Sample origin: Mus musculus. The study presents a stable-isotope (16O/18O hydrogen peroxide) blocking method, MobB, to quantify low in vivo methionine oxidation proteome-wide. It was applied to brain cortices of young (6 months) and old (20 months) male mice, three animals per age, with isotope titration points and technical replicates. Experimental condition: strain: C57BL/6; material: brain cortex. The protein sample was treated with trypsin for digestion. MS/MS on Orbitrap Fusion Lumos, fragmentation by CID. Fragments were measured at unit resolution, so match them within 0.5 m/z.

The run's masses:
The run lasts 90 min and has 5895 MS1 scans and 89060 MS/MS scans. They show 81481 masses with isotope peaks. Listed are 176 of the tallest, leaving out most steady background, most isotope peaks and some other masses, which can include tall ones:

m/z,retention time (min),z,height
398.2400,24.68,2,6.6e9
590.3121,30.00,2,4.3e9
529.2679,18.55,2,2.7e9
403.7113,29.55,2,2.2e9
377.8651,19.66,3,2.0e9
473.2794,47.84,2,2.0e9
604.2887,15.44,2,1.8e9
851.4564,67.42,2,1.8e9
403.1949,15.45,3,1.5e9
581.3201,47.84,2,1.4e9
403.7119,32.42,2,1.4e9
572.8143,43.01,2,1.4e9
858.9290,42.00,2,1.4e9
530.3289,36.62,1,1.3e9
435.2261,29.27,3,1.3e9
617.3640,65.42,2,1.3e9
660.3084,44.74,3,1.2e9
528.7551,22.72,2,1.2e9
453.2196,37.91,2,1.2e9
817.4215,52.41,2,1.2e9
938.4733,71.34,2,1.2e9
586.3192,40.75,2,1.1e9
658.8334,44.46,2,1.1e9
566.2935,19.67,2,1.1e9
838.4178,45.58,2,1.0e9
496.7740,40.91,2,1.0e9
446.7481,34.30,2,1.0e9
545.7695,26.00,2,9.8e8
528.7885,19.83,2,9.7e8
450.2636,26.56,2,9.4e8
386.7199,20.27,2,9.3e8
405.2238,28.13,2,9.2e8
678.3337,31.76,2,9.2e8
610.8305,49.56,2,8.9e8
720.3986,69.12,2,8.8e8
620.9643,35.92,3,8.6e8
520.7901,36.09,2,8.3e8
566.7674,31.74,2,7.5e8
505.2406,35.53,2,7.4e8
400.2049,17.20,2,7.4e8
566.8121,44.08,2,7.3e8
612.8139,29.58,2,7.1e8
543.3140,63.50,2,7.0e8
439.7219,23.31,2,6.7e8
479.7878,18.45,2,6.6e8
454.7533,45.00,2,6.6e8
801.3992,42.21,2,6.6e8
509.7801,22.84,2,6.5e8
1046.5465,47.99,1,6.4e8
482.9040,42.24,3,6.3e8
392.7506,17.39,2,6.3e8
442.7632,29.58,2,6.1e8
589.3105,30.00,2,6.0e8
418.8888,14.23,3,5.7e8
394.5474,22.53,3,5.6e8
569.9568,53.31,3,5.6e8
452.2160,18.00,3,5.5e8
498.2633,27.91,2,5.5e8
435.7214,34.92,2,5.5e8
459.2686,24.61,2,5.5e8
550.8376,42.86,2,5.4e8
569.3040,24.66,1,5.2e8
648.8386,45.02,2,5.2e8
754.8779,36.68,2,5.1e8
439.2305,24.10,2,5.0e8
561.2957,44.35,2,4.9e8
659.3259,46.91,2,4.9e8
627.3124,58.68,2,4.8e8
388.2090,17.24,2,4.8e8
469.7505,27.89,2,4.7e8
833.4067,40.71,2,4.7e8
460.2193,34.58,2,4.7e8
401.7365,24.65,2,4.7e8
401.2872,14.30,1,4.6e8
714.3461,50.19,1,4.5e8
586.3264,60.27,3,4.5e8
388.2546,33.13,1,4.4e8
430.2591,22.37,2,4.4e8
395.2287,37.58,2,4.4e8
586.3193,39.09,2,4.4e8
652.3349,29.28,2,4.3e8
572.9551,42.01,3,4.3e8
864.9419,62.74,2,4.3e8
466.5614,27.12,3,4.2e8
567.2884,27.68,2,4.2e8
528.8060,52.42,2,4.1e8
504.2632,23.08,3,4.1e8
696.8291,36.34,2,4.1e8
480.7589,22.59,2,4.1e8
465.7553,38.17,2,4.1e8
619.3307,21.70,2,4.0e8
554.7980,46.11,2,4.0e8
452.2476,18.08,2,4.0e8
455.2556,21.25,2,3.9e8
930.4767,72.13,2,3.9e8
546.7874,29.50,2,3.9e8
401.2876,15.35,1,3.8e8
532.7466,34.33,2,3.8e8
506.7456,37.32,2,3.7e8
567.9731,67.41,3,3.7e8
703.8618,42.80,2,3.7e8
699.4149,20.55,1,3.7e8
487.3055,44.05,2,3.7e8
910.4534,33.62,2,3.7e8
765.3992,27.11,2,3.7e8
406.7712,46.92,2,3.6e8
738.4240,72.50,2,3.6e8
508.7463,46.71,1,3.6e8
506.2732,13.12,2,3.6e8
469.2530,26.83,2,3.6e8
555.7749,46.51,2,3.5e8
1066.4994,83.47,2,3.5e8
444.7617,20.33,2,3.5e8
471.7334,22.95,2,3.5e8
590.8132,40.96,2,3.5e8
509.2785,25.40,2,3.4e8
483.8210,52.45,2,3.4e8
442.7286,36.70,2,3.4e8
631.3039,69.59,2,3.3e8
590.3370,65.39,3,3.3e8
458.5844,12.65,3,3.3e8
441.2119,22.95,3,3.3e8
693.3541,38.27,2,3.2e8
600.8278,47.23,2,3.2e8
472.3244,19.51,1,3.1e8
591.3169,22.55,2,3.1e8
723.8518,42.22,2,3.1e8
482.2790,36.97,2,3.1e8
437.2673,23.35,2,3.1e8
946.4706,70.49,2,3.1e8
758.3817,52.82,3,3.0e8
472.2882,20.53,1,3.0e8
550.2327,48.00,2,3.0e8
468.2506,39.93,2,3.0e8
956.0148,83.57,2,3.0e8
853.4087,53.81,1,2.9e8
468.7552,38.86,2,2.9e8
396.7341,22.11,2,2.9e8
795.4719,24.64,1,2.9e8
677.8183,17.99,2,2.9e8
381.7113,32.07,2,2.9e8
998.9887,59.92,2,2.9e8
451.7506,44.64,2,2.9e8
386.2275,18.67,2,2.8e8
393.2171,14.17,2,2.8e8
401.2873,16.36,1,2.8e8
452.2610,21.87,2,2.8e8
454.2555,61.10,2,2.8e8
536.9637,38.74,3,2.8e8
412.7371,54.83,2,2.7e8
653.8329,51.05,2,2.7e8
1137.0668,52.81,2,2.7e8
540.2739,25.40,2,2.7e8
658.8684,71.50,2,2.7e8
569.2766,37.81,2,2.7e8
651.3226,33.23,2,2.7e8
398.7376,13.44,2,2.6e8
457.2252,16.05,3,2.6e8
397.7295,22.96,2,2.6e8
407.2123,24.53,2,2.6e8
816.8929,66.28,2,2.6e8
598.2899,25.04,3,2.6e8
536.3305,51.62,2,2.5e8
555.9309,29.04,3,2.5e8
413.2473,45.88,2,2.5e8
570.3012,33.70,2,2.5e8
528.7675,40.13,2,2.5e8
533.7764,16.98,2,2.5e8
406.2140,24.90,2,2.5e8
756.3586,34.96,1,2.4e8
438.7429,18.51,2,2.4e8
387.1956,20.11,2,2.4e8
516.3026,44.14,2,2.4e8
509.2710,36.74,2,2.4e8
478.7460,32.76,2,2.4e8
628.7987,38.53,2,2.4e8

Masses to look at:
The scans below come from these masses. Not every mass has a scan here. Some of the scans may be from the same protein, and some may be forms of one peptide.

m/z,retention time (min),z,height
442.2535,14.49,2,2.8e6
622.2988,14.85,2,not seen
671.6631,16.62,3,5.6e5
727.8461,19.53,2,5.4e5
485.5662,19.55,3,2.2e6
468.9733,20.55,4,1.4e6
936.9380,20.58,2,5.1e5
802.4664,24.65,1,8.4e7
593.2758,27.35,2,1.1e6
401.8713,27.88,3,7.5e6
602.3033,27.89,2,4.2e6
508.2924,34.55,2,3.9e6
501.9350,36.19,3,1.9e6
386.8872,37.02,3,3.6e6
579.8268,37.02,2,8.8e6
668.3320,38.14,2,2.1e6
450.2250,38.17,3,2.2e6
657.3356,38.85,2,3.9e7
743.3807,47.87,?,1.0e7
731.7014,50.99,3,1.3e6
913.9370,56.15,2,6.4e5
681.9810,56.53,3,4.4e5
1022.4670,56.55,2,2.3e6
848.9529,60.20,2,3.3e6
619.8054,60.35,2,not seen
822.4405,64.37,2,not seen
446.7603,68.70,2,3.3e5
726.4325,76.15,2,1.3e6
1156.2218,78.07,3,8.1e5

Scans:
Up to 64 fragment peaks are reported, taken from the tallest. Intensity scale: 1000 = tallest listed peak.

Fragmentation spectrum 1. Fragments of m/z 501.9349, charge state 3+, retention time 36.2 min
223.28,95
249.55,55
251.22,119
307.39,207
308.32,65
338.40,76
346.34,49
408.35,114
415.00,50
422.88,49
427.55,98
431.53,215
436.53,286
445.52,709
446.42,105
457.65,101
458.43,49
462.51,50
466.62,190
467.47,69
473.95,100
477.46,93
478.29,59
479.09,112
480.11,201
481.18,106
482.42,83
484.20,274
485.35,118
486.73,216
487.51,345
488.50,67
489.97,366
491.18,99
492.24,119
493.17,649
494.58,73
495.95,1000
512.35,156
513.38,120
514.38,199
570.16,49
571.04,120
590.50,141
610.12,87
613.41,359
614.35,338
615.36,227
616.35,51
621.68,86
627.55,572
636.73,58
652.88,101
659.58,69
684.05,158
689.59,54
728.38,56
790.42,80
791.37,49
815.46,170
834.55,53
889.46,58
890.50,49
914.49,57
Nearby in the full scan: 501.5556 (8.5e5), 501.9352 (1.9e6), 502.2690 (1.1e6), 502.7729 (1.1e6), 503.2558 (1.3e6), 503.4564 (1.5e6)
Sequence: HIILLVSDDHEGR
Assignment confidence: very strong, 99%
From: Glutamate receptor ionotropic, NMDA 1 (Grin1, P35438)
Assigned peaks: 495.95 is precursor-H2O+++; 627.55 is y11++; 613.41 is y5+; 307.39 is y5++; 514.38 is y9++; 815.46 is y7+; 684.05 is y12++; 590.50 is b5+; 571.04 is y10++; 251.22 is b2+; 408.35 is y7++; 457.65 is y8++; 223.28 is a2+; 477.46 is b4+; 914.49 is y8+; 728.38 is y6+; 689.59 is b6+; 346.34 is b3-H2O+

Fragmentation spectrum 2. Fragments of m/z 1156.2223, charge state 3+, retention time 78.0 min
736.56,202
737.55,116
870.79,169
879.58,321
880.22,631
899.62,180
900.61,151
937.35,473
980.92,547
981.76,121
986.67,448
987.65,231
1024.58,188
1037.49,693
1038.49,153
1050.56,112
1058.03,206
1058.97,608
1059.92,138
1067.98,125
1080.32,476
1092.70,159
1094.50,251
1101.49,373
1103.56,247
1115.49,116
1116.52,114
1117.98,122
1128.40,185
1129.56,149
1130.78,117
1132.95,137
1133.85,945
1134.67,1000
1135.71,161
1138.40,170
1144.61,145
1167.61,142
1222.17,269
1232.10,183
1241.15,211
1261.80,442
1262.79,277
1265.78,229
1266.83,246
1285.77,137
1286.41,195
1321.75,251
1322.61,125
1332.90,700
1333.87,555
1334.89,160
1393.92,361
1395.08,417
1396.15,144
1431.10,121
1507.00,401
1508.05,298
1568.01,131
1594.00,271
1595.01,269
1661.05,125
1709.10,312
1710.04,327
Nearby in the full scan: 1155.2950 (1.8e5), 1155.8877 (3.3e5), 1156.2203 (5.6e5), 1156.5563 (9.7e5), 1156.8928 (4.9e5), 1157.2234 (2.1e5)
Sequence: M(+15.99)ISQEAFAQQLQLSDPQ(+0.98)TVAGAFSYFQQDAK picked at isotope +2
Assignment confidence: weak, 55%
Could also be: M(+15.99)ISQEAFAQQLQLSDPQTVAGAFSYFQQDAK picked at isotope +3, very weak, 20%; something else, very weak, 25%
From: Lysophospholipid acyltransferase LPCAT4 (Lpcat4, Q6NVG1), if the peptide is right
Assigned peaks, assuming the first: 1133.85 is y9+; 1332.90 is y12+; 1037.49 is y19++; 880.22 is y16++; 1333.87 is y12+ isotope; 980.92 is y18++; 937.35 is y17++; 986.67 is y8+; 1261.80 is y11+; 1395.08 is y25++; 1101.49 is y20++; 1262.79 is y11+ isotope; 1222.17 is y22++; 1321.75 is y24++; 987.65 is y8+ isotope; 736.56 is y6+; 1286.41 is y23++; 899.62 is y7+; 1431.10 is y26++; 737.55 is y6+ isotope

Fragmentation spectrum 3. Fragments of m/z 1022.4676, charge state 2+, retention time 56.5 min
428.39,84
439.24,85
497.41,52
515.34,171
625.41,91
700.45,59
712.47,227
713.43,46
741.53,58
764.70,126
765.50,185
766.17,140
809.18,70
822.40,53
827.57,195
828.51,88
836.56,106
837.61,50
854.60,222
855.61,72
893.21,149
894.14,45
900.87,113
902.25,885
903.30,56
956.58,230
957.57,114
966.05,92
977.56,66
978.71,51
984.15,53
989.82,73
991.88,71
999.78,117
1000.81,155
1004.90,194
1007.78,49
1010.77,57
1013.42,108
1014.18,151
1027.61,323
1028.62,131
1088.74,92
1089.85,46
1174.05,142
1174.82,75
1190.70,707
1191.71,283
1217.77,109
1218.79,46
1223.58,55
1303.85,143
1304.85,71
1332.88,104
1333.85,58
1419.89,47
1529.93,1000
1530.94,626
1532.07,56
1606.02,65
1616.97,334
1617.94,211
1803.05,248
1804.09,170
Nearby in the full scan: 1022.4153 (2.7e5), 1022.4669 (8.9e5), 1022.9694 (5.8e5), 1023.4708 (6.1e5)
Sequence: IQWSPEIYAEDSGEYTR
Assignment confidence: very strong, 99%
From: Oxidation resistance protein 1 (Oxr1, Q4KMM3)
Assigned peaks: 1529.93 is y13+; 902.25 is y15++; 1190.70 is y10+; 1530.94 is y13+ isotope; 1616.97 is y14+; 1027.61 is y9+; 1191.71 is y10+ isotope; 1803.05 is y15+; 956.58 is y8+; 712.47 is y6+; 854.60 is b7+; 1617.94 is y14+ isotope; 827.57 is y7+; 765.50 is y13++; 515.34 is b4+; 1804.09 is y15+ isotope; 893.21 is y15-H2O++; 1303.85 is y11+; 1028.62 is y9+ isotope; 999.78 is b8-H2O+; 957.57 is y8+ isotope; 1217.77 is b10+; 1013.42 is precursor-H2O++; 836.56 is b7-H2O+; 1332.88 is b11+; 1088.74 is b9+; 966.05 is y16++; 625.41 is y5+; 828.51 is y7+ isotope; 428.39 is b3+; 855.61 is b7+ isotope; 809.18 is y14++; 1606.02 is b14+; 741.53 is b6+; 1333.85 is b11+ isotope; 497.41 is b4-H2O+; 1419.89 is b12+; 1218.79 is b10+ isotope; 1089.85 is b9+ isotope; 713.43 is y6+ isotope

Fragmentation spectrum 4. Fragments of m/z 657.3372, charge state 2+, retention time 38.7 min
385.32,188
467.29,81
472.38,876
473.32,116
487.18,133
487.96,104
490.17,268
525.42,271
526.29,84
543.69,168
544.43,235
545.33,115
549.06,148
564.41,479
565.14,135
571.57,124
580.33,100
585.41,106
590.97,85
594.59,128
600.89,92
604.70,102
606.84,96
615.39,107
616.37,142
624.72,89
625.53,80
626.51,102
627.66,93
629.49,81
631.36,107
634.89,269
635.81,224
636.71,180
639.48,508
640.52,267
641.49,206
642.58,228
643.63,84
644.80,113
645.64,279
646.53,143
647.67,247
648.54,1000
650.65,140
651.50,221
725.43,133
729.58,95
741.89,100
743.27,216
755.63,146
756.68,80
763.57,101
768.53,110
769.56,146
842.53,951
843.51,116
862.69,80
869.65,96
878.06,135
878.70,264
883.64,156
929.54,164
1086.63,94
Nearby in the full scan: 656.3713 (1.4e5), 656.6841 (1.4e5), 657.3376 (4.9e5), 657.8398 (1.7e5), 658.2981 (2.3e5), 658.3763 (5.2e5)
Sequence: (-17.03)-QEVTGSSAVSPIR
Assignment confidence: strong, 95%
From: Connector enhancer of kinase suppressor of ras 2 (Cnksr2, Q80YA9)
Assigned peaks: 648.54 is precursor-H2O++; 842.53 is b9+; 472.38 is y4+; 642.58 is y6+; 385.32 is y3+; 929.54 is b10+; 725.43 is b8-H2O+; 571.57 is y5+; 843.51 is b9+ isotope; 473.32 is y4+ isotope; 585.41 is b6+; 729.58 is y7+; 643.63 is y6+ isotope

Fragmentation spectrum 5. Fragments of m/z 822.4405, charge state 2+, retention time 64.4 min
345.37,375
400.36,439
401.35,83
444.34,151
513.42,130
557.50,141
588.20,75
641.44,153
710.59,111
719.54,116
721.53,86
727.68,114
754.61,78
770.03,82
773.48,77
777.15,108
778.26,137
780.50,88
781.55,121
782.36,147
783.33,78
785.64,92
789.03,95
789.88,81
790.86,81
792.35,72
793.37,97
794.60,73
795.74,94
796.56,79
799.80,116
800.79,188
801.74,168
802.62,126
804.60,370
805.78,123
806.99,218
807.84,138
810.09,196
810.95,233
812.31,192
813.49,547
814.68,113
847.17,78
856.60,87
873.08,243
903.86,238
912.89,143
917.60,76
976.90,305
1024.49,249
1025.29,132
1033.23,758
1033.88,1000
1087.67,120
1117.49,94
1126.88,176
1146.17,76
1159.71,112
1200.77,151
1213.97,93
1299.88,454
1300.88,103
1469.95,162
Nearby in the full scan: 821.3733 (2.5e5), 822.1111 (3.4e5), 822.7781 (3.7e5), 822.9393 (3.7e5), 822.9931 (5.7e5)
Sequence: Q(+0.98)LGMSPSQSGLLVGIR
Assignment confidence: strong, 95%
From: Major facilitator superfamily domain-containing protein 6 (Mfsd6, Q8CBH5)
Assigned peaks: 813.49 is precursor-H2O++; 1299.88 is b13+; 345.37 is y3+; 1126.88 is y11+; 1469.95 is b15+; 1200.77 is b12+; 444.34 is y4+; 557.50 is y5+; 1087.67 is b11+; 727.68 is y7+; 814.68 is y8+; 710.59 is y7-NH3+; 1300.88 is b13+ isotope; 1213.97 is y12+; 917.60 is b9+

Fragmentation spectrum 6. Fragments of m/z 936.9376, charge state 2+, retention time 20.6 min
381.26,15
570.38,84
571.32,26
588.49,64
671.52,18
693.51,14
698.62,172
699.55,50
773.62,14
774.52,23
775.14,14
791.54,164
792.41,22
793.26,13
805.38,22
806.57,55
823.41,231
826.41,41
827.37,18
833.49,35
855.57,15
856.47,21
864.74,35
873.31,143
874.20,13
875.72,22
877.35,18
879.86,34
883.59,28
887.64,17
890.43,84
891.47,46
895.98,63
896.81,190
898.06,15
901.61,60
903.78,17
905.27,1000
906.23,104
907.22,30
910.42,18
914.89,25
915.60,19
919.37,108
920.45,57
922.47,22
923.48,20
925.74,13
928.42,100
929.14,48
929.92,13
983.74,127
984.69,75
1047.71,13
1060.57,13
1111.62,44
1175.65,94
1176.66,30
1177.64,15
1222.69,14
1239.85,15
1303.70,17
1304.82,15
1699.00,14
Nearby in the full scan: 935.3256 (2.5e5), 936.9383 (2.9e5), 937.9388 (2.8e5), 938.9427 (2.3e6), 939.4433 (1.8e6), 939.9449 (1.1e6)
Sequence: NM(+15.99)HQM(+15.99)TDGLDKPGQIR
Assignment confidence: very strong, 99%
From: Sodium- and chloride-dependent GABA transporter 1 (Slc6a1, P31648)
Assigned peaks: 698.62 is y6+; 873.31 is b7-NH3+; 983.74 is y9+; 928.42 is precursor-H2O++; 1175.65 is b10+; 890.43 is b7+; 570.38 is y5+; 984.69 is y9+ isotope; 588.49 is b10++; 806.57 is y14++; 699.55 is y6+ isotope; 891.47 is b7+ isotope; 1176.66 is b10+ isotope; 571.32 is y5+ isotope; 1303.70 is b11+; 1304.82 is b11+ isotope; 381.26 is b3-H2O+; 874.20 is b7-NH3+ isotope; 1060.57 is b9+

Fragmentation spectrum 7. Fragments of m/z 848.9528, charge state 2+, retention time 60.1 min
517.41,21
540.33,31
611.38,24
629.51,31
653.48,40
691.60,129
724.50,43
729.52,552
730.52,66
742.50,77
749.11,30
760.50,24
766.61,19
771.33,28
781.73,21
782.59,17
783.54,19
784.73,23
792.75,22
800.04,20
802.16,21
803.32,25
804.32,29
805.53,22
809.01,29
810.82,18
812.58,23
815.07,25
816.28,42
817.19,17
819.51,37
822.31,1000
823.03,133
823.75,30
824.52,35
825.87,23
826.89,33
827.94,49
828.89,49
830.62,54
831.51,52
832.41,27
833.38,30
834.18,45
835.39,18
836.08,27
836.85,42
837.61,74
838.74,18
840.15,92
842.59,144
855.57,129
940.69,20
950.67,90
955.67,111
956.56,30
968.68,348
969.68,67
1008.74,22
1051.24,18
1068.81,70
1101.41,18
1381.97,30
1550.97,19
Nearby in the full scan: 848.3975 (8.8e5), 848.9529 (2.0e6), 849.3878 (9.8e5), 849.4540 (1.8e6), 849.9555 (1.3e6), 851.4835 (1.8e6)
Sequence: LSDPSELLLPDQIEK
Assignment confidence: very strong, 99%
From: Oxidation resistance protein 1 (Oxr1, Q4KMM3)
Assigned peaks: 729.52 is y6+; 968.68 is b9+; 842.59 is y7+; 855.57 is b8+; 691.60 is y12++; 955.67 is y8+; 840.15 is precursor-H2O++; 950.67 is b9-H2O+; 742.50 is b7+; 837.61 is b8-H2O+; 1068.81 is y9+; 969.68 is b9+ isotope; 730.52 is y6+ isotope; 724.50 is b7-H2O+; 824.52 is y7-H2O+; 629.51 is b6+; 749.11 is y13++; 956.56 is y8+ isotope; 1381.97 is y12+; 611.38 is b6-H2O+; 517.41 is y4+; 940.69 is a9+; 1550.97 is b14+; 838.74 is b8-H2O+ isotope

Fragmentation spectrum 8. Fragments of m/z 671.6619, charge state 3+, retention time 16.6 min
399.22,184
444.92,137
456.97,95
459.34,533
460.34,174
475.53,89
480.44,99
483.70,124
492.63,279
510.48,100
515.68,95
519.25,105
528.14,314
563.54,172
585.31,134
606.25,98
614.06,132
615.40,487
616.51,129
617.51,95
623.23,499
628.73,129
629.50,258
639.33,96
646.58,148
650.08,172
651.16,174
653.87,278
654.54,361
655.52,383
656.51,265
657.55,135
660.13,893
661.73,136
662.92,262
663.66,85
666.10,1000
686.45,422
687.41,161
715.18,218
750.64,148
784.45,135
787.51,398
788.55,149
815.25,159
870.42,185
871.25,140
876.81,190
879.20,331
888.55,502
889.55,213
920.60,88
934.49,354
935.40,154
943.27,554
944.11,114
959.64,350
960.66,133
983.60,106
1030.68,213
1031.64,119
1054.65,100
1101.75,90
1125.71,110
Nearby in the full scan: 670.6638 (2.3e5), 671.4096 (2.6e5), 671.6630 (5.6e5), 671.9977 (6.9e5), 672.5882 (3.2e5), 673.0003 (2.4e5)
Sequence: KQQEAAQQAAATTASEHSR
Assignment confidence: very strong, 99%
From: Sodium channel protein type 1 subunit alpha (Scn1a, A2APX8)
Assigned peaks: 666.10 is precursor-H2O+++; 943.27 is y18++; 888.55 is y8+; 615.40 is y5+; 686.45 is y6+; 787.51 is y7+; 655.52 is b13-H2O++; 959.64 is y9+; 879.20 is y17++; 528.14 is b10++; 492.63 is b9++; 715.18 is y14++; 889.55 is y8+ isotope; 1030.68 is y10+; 876.81 is b17++; 399.22 is y3+; 563.54 is b11++; 687.41 is y6+ isotope; 815.25 is y16++; 788.55 is y7+ isotope; 750.64 is y15++; 444.92 is y8++; 784.45 is b7+; 960.66 is y9+ isotope; 614.06 is b12++ or b18+++; 616.51 is y5+ isotope; 1031.64 is y10+ isotope; 1125.71 is b11+; 983.60 is b9+; 1054.65 is b10+; 480.44 is y9++; 456.97 is b8++; 1101.75 is y11+

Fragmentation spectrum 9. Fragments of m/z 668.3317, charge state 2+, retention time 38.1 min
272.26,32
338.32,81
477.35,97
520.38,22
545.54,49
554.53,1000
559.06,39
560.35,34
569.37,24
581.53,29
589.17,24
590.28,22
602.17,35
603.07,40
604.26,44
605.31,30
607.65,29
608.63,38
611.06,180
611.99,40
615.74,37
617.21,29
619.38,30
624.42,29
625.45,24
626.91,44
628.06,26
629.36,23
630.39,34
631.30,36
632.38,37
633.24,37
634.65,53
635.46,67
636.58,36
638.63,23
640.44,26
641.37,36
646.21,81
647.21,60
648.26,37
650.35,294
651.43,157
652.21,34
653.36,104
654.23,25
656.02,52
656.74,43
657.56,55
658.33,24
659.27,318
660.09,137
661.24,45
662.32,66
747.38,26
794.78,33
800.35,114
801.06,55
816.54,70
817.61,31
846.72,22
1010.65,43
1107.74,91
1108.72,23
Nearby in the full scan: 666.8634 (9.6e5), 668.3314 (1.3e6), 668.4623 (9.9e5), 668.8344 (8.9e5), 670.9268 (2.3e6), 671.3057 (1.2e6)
Sequence: DLPGHYYETLK
Assignment confidence: very strong, 99%
From: Rho GTPase-activating protein 23 (Arhgap23, Q69ZH9)
Assigned peaks: 554.53 is y9++; 659.27 is precursor-H2O++; 611.06 is y10++; 653.36 is y5+; 477.35 is y7++; 1107.74 is y9+; 816.54 is y6+; 635.46 is y5-H2O+; 1010.65 is y8+; 636.58 is y5-H2O+ isotope; 817.61 is y6+ isotope; 654.23 is y5+ isotope; 1108.72 is y9+ isotope; 520.38 is b5+

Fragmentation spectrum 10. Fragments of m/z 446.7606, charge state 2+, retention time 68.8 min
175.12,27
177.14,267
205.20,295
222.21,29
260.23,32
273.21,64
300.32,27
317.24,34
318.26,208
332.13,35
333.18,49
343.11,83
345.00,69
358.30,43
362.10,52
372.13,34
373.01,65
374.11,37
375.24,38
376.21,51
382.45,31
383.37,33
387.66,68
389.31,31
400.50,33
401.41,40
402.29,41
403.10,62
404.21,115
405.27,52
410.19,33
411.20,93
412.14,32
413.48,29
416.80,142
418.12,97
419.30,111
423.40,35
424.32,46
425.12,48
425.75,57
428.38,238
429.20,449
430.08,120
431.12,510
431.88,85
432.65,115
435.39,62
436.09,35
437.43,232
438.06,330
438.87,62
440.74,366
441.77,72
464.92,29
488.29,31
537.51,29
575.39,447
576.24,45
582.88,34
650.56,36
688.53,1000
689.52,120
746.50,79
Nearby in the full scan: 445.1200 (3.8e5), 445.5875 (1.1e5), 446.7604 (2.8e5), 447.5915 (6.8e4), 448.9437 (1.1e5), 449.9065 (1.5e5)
Sequence: GFLSDLLK
Assignment confidence: strong, 95%
From: Calretinin (Calb2, Q08331)
Assigned peaks: 688.53 is y6+; 575.39 is y5+; 438.06 is precursor-H2O++; 205.20 is b2+; 177.14 is a2+; 318.26 is b3+; 689.52 is y6+ isotope; 746.50 is b7+; 576.24 is y5+ isotope; 260.23 is y2+; 300.32 is b3-H2O+

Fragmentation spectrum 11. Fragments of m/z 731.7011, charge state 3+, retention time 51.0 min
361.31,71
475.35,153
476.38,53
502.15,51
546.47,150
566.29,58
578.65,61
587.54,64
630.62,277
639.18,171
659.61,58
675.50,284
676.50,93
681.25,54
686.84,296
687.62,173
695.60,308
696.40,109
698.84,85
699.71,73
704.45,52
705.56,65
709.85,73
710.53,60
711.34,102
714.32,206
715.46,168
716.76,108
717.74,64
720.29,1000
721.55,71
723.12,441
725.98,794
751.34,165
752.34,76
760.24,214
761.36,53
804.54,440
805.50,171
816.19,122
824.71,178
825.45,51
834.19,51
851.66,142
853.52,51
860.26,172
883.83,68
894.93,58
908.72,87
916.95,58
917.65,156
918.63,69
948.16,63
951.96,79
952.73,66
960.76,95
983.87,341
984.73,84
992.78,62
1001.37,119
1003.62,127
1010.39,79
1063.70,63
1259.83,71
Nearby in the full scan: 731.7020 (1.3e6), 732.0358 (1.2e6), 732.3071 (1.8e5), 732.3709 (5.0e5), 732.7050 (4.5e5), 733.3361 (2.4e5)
Sequence: QVAEVNHLEQQLEEANSVR
Assignment confidence: very strong, 99%
From: Serine/threonine-protein kinase MRCK alpha (Cdc42bpa, Q3UU96)
Assigned peaks: 725.98 is precursor-H2O+++; 804.54 is y7+; 983.87 is y17++; 695.60 is b12++; 675.50 is y6+; 760.24 is b13++; 824.71 is b14++; 860.26 is b15++; 805.50 is y7+ isotope; 639.18 is b11++; 917.65 is y8+; 475.35 is y4+; 546.47 is y5+; 1003.62 is b9-NH3+; 960.76 is b17++; 676.50 is y6+ isotope; 361.31 is y3+; 918.63 is y8+ isotope; 587.54 is y10++; 948.16 is y16++; 476.38 is y4+ isotope; 834.19 is y14++

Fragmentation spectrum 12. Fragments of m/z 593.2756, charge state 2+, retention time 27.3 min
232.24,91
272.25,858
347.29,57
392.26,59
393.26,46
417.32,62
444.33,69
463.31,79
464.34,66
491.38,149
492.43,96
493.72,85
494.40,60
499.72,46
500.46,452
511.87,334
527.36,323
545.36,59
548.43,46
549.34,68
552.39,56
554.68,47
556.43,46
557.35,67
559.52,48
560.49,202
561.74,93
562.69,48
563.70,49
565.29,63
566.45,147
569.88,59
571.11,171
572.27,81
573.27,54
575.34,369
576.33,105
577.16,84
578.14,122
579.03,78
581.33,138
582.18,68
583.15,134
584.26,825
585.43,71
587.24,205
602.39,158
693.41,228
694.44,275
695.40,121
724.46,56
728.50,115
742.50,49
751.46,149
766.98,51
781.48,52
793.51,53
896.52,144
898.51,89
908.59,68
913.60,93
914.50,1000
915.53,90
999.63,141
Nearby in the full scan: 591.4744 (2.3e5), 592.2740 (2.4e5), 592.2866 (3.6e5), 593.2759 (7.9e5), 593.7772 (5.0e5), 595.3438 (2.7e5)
Sequence: SVTFM(+15.99)GTGDPR picked at isotope +2
Assignment confidence: very strong, 99%
From: Ectonucleoside triphosphate diphosphohydrolase 3 (Entpd3, Q8BFW6)
Assigned peaks: 272.25 is y2+; 584.26 is precursor-NH3++; 602.39 is y6+; 896.52 is y8+; 583.15 is precursor-H2O++; 444.33 is y4+; 417.32 is b4-H2O+; 545.36 is y5+

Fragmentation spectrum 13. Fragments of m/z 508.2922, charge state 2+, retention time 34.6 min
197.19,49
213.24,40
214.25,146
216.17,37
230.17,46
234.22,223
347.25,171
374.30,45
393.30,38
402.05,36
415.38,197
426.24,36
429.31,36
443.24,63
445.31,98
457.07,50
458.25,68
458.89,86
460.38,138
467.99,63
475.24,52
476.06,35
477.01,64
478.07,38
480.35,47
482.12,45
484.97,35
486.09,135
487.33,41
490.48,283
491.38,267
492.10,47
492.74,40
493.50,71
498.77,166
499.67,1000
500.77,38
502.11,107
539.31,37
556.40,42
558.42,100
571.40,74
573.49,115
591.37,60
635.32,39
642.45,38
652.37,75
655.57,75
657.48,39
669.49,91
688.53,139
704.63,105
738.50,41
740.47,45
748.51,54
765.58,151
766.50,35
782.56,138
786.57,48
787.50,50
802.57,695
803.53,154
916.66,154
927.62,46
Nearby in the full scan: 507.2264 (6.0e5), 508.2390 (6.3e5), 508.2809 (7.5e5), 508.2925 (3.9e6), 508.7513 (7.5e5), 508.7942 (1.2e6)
Sequence: VNNDLLISK
Assignment confidence: very strong, 99%
From: Major facilitator superfamily domain-containing protein 6 (Mfsd6, Q8CBH5)
Assigned peaks: 499.67 is precursor-H2O++; 802.57 is y7+; 234.22 is y2+; 347.25 is y3+; 916.66 is y8+; 803.53 is y7+ isotope; 765.58 is b7-NH3+; 214.25 is b2+; 688.53 is y6+; 782.56 is b7+; 460.38 is y4+; 573.49 is y5+; 669.49 is b6+; 458.89 is y8++; 652.37 is b6-NH3+; 443.24 is b4+; 197.19 is b2-NH3+; 556.40 is b5+; 539.31 is b5-NH3+; 216.17 is y2-H2O+; 426.24 is b4-NH3+; 766.50 is b7-NH3+ isotope

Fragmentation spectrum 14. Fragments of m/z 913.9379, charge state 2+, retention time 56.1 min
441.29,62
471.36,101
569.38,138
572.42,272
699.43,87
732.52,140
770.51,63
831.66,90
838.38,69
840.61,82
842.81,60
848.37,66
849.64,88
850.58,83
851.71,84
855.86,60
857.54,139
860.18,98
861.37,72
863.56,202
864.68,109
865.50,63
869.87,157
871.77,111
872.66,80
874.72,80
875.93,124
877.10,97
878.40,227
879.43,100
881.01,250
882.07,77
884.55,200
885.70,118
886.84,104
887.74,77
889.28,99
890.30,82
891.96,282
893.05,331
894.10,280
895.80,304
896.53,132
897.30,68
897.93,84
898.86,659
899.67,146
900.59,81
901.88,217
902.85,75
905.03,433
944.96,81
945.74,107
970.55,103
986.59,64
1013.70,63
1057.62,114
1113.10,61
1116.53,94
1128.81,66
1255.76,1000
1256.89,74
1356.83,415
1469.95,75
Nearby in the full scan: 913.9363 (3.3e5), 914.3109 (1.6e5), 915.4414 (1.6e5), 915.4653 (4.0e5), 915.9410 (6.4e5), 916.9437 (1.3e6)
Sequence: DLELTPTSGTLC[+47.9847]GSLSGK
Assignment confidence: very weak, 35%
Could also be: something else, moderate, 65%
From: MAGUK p55 subfamily member 2 (Mpp2, Q9WV34), if the peptide is right
Assigned peaks: 1255.76 is y13+; 905.03 is precursor-H2O++; 1356.83 is y14+; 572.42 is b5+; 857.54 is b8+; 896.53 is b9-H2O+ or y9-NH3+; 1057.62 is y11+; 970.55 is y10+; 471.36 is b4+; 699.43 is y7+; 1469.95 is y15+; 1256.89 is y13+ isotope; 1128.81 is b11+; 770.51 is b7+

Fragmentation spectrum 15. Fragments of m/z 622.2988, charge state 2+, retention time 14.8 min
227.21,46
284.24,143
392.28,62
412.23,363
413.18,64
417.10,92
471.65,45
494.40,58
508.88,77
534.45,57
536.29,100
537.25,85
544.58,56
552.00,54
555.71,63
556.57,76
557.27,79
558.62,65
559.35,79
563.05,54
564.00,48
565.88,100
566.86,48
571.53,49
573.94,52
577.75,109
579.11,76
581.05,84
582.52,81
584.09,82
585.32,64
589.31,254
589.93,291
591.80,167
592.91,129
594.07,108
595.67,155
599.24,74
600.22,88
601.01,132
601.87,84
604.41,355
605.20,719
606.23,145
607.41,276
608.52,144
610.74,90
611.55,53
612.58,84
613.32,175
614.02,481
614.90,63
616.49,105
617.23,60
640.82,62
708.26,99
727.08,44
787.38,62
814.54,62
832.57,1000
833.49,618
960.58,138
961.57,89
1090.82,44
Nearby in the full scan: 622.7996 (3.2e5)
Sequence: GPEQPQAGSSASK
Assignment confidence: very strong, 98%
From: Sodium- and chloride-dependent GABA transporter 1 (Slc6a1, P31648)
Assigned peaks: 832.57 is y9+; 833.49 is y9+ isotope; 412.23 is b4+; 607.41 is y7+; 589.31 is y7-H2O+; 613.32 is precursor-H2O++; 608.52 is y7+ isotope; 284.24 is b3+; 960.58 is y10+; 536.29 is y6+; 417.10 is y9++; 961.57 is y10+ isotope; 413.18 is b4+ isotope; 814.54 is y9-H2O+; 392.28 is y4+

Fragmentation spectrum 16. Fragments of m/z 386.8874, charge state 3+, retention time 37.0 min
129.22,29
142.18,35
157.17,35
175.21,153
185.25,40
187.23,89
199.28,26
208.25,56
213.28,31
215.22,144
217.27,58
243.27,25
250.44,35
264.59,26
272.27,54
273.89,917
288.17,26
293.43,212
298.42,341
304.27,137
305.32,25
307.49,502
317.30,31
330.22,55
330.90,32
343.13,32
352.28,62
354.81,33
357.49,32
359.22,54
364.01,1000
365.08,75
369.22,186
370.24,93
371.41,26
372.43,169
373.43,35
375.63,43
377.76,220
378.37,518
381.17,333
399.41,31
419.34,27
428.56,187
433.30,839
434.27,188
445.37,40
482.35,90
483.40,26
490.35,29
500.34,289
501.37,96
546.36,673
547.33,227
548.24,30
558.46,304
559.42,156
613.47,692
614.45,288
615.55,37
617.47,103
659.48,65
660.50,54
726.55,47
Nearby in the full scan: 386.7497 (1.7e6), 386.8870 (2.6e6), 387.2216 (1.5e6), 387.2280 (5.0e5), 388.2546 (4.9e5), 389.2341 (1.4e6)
Sequence: RLETLLEER
Assignment confidence: very strong, 99%
From: Glutamate receptor ionotropic, NMDA 1 (Grin1, P35438)
Assigned peaks: 364.01 is b6++; 273.89 is y4++; 433.30 is y3+; 613.47 is b5+; 546.36 is y4+; 307.49 is b5++; 298.42 is b5-H2O++; 500.34 is b4+; 614.45 is b5+ isotope; 547.33 is y4+ isotope; 434.27 is y3+ isotope; 428.56 is b7++; 175.21 is y1+; 304.27 is y2+; 501.37 is b4+ isotope; 482.35 is b4-H2O+; 659.48 is y5+; 330.22 is y5++; 726.55 is b6+; 445.37 is y7++; 157.17 is y1-H2O+; 399.41 is b3+; 129.22 is a1+; 483.40 is b4-H2O+ isotope

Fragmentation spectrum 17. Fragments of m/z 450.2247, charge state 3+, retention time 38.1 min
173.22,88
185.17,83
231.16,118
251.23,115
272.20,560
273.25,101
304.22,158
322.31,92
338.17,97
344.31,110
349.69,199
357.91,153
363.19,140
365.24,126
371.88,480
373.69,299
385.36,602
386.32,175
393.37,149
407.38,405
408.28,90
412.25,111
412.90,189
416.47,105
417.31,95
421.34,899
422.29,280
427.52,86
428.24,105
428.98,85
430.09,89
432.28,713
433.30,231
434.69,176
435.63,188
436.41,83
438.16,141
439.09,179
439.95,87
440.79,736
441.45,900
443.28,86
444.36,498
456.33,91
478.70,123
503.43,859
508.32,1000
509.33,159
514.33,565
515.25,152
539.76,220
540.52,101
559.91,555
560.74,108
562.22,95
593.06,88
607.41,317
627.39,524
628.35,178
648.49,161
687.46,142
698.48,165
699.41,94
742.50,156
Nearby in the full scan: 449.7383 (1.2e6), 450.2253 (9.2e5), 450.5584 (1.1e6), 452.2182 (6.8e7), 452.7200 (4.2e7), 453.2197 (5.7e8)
Sequence: DDIGRNAVDAFR
Assignment confidence: very strong, 99%
From: AP-2 complex subunit mu (Ap2m1, P84091)
Assigned peaks: 508.32 is y4+; 421.34 is b8++; 503.43 is y9++; 514.33 is b10++; 559.91 is y10++; 444.36 is precursor-H2O+++; 371.88 is b7++; 607.41 is y5+; 509.33 is y4+ isotope; 304.22 is y2-H2O+ or y5++; 742.50 is b7+; 393.37 is y3+; 478.70 is b9++; 231.16 is b2+; 322.31 is y2+

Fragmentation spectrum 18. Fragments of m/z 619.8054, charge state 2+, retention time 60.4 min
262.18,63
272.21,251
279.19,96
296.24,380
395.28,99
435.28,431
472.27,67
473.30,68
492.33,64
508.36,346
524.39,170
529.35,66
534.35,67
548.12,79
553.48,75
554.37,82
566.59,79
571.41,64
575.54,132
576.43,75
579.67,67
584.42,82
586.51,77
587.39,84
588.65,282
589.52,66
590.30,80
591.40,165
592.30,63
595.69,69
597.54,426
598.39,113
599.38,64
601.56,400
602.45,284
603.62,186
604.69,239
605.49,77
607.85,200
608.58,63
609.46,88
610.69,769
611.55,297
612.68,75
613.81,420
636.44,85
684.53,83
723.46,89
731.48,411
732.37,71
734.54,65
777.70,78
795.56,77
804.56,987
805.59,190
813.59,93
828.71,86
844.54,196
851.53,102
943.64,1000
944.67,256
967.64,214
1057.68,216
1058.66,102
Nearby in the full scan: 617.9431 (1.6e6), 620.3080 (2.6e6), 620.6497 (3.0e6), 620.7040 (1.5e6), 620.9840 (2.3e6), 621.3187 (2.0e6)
Sequence: DGVYPAQLVNY
Assignment confidence: very strong, 99%
From: Huntingtin-interacting protein 1-related protein (Hip1r, Q9JKY5)
Assigned peaks: 943.64 is b9+; 804.56 is y7+; 610.69 is precursor-H2O++; 435.28 is b4+; 731.48 is b7+; 296.24 is y2+; 508.36 is y4+; 944.67 is b9+ isotope; 272.21 is b3+; 1057.68 is b10+; 967.64 is y8+; 844.54 is b8+; 805.59 is y7+ isotope; 1058.66 is b10+ isotope; 395.28 is y3+; 279.19 is y2-NH3+; 636.44 is y5+; 732.37 is b7+ isotope

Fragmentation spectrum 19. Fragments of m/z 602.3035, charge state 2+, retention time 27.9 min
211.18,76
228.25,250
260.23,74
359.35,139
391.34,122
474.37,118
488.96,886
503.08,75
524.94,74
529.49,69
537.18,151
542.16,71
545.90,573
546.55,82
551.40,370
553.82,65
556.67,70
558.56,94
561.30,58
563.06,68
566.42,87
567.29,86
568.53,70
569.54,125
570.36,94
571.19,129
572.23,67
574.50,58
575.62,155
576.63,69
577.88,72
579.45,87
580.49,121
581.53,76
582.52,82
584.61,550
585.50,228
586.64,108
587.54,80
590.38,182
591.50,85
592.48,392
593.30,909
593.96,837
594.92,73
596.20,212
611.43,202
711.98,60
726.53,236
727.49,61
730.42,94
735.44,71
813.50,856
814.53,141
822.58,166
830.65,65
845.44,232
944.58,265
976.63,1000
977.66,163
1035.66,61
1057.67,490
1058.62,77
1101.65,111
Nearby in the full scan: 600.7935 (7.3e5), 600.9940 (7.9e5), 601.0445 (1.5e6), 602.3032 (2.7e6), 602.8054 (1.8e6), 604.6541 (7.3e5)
Sequence: LNYSDHDVIK
Assignment confidence: very strong, 99%
From: AP-2 complex subunit mu (Ap2m1, P84091)
Assigned peaks: 976.63 is y8+; 488.96 is y8++; 813.50 is y7+; 545.90 is y9++; 1057.67 is b9+; 944.58 is b8+; 228.25 is b2+; 726.53 is y6+; 845.44 is b7+; 611.43 is y5+; 977.66 is y8+ isotope; 814.53 is y7+ isotope; 359.35 is y3+; 391.34 is b3+; 474.37 is y4+; 730.42 is b6+; 1058.62 is b9+ isotope; 211.18 is b2-NH3+; 260.23 is y2+; 727.49 is y6+ isotope

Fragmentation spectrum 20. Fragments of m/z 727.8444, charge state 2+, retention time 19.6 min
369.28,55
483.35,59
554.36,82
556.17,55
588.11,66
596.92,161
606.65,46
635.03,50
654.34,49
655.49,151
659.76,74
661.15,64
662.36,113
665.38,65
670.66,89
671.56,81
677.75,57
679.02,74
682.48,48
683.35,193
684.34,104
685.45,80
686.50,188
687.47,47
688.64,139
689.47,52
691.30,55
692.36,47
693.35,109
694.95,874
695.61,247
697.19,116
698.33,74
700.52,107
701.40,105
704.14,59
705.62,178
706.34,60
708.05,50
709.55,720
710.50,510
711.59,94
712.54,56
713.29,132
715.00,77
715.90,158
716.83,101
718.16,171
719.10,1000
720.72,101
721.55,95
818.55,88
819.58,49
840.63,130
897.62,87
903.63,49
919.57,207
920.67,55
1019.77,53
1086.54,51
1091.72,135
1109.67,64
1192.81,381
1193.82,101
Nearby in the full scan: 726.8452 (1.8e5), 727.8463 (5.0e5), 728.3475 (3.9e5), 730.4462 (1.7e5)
Sequence: LM(+15.99)TGDTYTAHAGAK picked at isotope +2
Assignment confidence: strong, 85%
Could also be: something else, very weak, 15%
From: Tyrosine-protein kinase ABL2 (Abl2, Q4JIM5) (or a close relative)
Assigned peaks: 1192.81 is y12+; 919.57 is y9+; 718.16 is precursor-H2O++; 596.92 is y12++; 655.49 is y7+; 1091.72 is y11+; 1193.82 is y12+ isotope; 670.66 is y13++; 818.55 is y8+; 554.36 is y6+; 483.35 is y5+; 920.67 is y9+ isotope; 819.58 is y8+ isotope

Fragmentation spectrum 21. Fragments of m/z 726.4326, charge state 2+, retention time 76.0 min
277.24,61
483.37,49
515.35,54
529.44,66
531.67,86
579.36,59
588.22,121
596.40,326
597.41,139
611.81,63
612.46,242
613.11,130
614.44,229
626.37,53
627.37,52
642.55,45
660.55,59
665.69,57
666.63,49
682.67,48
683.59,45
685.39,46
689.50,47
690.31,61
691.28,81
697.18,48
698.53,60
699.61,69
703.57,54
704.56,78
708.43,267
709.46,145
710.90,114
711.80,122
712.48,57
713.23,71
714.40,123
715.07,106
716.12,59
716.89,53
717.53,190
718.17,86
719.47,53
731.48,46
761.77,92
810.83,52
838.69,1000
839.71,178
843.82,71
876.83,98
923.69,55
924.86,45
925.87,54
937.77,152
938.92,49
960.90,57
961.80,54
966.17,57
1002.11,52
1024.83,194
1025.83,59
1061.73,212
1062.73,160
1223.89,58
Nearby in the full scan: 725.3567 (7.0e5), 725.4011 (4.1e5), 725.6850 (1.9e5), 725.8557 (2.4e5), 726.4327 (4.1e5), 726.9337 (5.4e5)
Sequence: AENLSVPVIGALLR
Assignment confidence: very strong, 99%
From: Lysophospholipid acyltransferase LPCAT4 (Lpcat4, Q6NVG1)
Assigned peaks: 838.69 is y8+; 596.40 is b6-H2O+; 614.44 is b6+; 1024.83 is y10+; 717.53 is precursor-H2O++; 839.71 is y8+ isotope; 937.77 is y9+; 691.28 is y13++; 529.44 is y5+; 1025.83 is y10+ isotope; 923.69 is b9+; 515.35 is b5+; 938.92 is y9+ isotope; 642.55 is y6+

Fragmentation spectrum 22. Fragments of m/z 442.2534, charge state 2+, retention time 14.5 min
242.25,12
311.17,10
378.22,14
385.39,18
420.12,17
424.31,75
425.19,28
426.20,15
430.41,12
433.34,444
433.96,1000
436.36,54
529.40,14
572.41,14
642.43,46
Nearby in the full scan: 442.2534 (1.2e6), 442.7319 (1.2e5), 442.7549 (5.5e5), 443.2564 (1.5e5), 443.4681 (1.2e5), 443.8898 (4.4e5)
Sequence: QIIAHSSK
Assignment confidence: very strong, 99%
From: Rab3 GTPase-activating protein catalytic subunit (Rab3gap1, Q80UJ7)
Assigned peaks: 433.34 is precursor-H2O++; 642.43 is y6+

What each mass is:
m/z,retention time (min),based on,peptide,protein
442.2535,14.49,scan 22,QIIAHSSK,Rab3gap1
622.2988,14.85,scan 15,GPEQPQAGSSASK,Slc6a1
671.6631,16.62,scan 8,KQQEAAQQAAATTASEHSR,Scn1a
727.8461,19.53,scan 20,LM(+15.99)TGDTYTAHAGAK picked at isotope +2,Abl2 (or a close relative)
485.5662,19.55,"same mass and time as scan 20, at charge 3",LM(+15.99)TGDTYTAHAGAK picked at isotope +2,Abl2 (or a close relative)
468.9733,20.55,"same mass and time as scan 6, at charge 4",NM(+15.99)HQM(+15.99)TDGLDKPGQIR,Slc6a1
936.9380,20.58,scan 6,NM(+15.99)HQM(+15.99)TDGLDKPGQIR,Slc6a1
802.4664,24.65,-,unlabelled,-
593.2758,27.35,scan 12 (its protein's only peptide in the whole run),SVTFM(+15.99)GTGDPR picked at isotope +2,Entpd3 (rests on one peptide)
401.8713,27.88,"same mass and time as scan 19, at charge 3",LNYSDHDVIK,Ap2m1
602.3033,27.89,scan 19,LNYSDHDVIK,Ap2m1
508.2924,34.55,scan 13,VNNDLLISK,Mfsd6
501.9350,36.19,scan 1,HIILLVSDDHEGR,Grin1
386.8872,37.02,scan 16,RLETLLEER,Grin1
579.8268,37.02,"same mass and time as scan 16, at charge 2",RLETLLEER,Grin1
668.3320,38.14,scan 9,DLPGHYYETLK,Arhgap23
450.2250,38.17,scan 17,DDIGRNAVDAFR,Ap2m1
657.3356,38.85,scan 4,(-17.03)-QEVTGSSAVSPIR,Cnksr2
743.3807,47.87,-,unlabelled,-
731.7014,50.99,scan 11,QVAEVNHLEQQLEEANSVR,Cdc42bpa
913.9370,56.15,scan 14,DLELTPTSGTLC[+47.9847]GSLSGK (only a guess),"Mpp2, if the peptide is right"
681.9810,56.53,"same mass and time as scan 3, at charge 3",IQWSPEIYAEDSGEYTR,Oxr1
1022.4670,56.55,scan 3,IQWSPEIYAEDSGEYTR,Oxr1
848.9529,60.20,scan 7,LSDPSELLLPDQIEK,Oxr1
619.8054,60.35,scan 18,DGVYPAQLVNY,Hip1r
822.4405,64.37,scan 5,Q(+0.98)LGMSPSQSGLLVGIR,Mfsd6
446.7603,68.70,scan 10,GFLSDLLK,Calb2
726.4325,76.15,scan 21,AENLSVPVIGALLR,Lpcat4
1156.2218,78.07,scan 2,M(+15.99)ISQEAFAQQLQLSDPQ(+0.98)TVAGAFSYFQQDAK picked at isotope +2 (uncertain),"Lpcat4, if the peptide is right"

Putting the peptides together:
- Scans 1 and 16: 2 peptides of Glutamate receptor ionotropic, NMDA 1 (Grin1, P35438). These scans cover residues 162-174 and 179-187 of its 938 residues.
- Scans 3 and 7: 2 peptides of Oxidation resistance protein 1 (Oxr1, Q4KMM3). These scans cover residues 600-616 and 700-714 of its 866 residues.
- Scans 5 and 13: 2 peptides of Major facilitator superfamily domain-containing protein 6 (Mfsd6, Q8CBH5). These scans cover residues 65-73 and 96-111 of its 775 residues.
- Scans 6 and 15: 2 peptides of Sodium- and chloride-dependent GABA transporter 1 (Slc6a1, P31648). These scans cover residues 196-211 and 583-595 of its 599 residues.
- Scans 17 and 19: 2 peptides of AP-2 complex subunit mu (Ap2m1, P84091). These scans cover residues 22-33 and 411-420 of its 435 residues.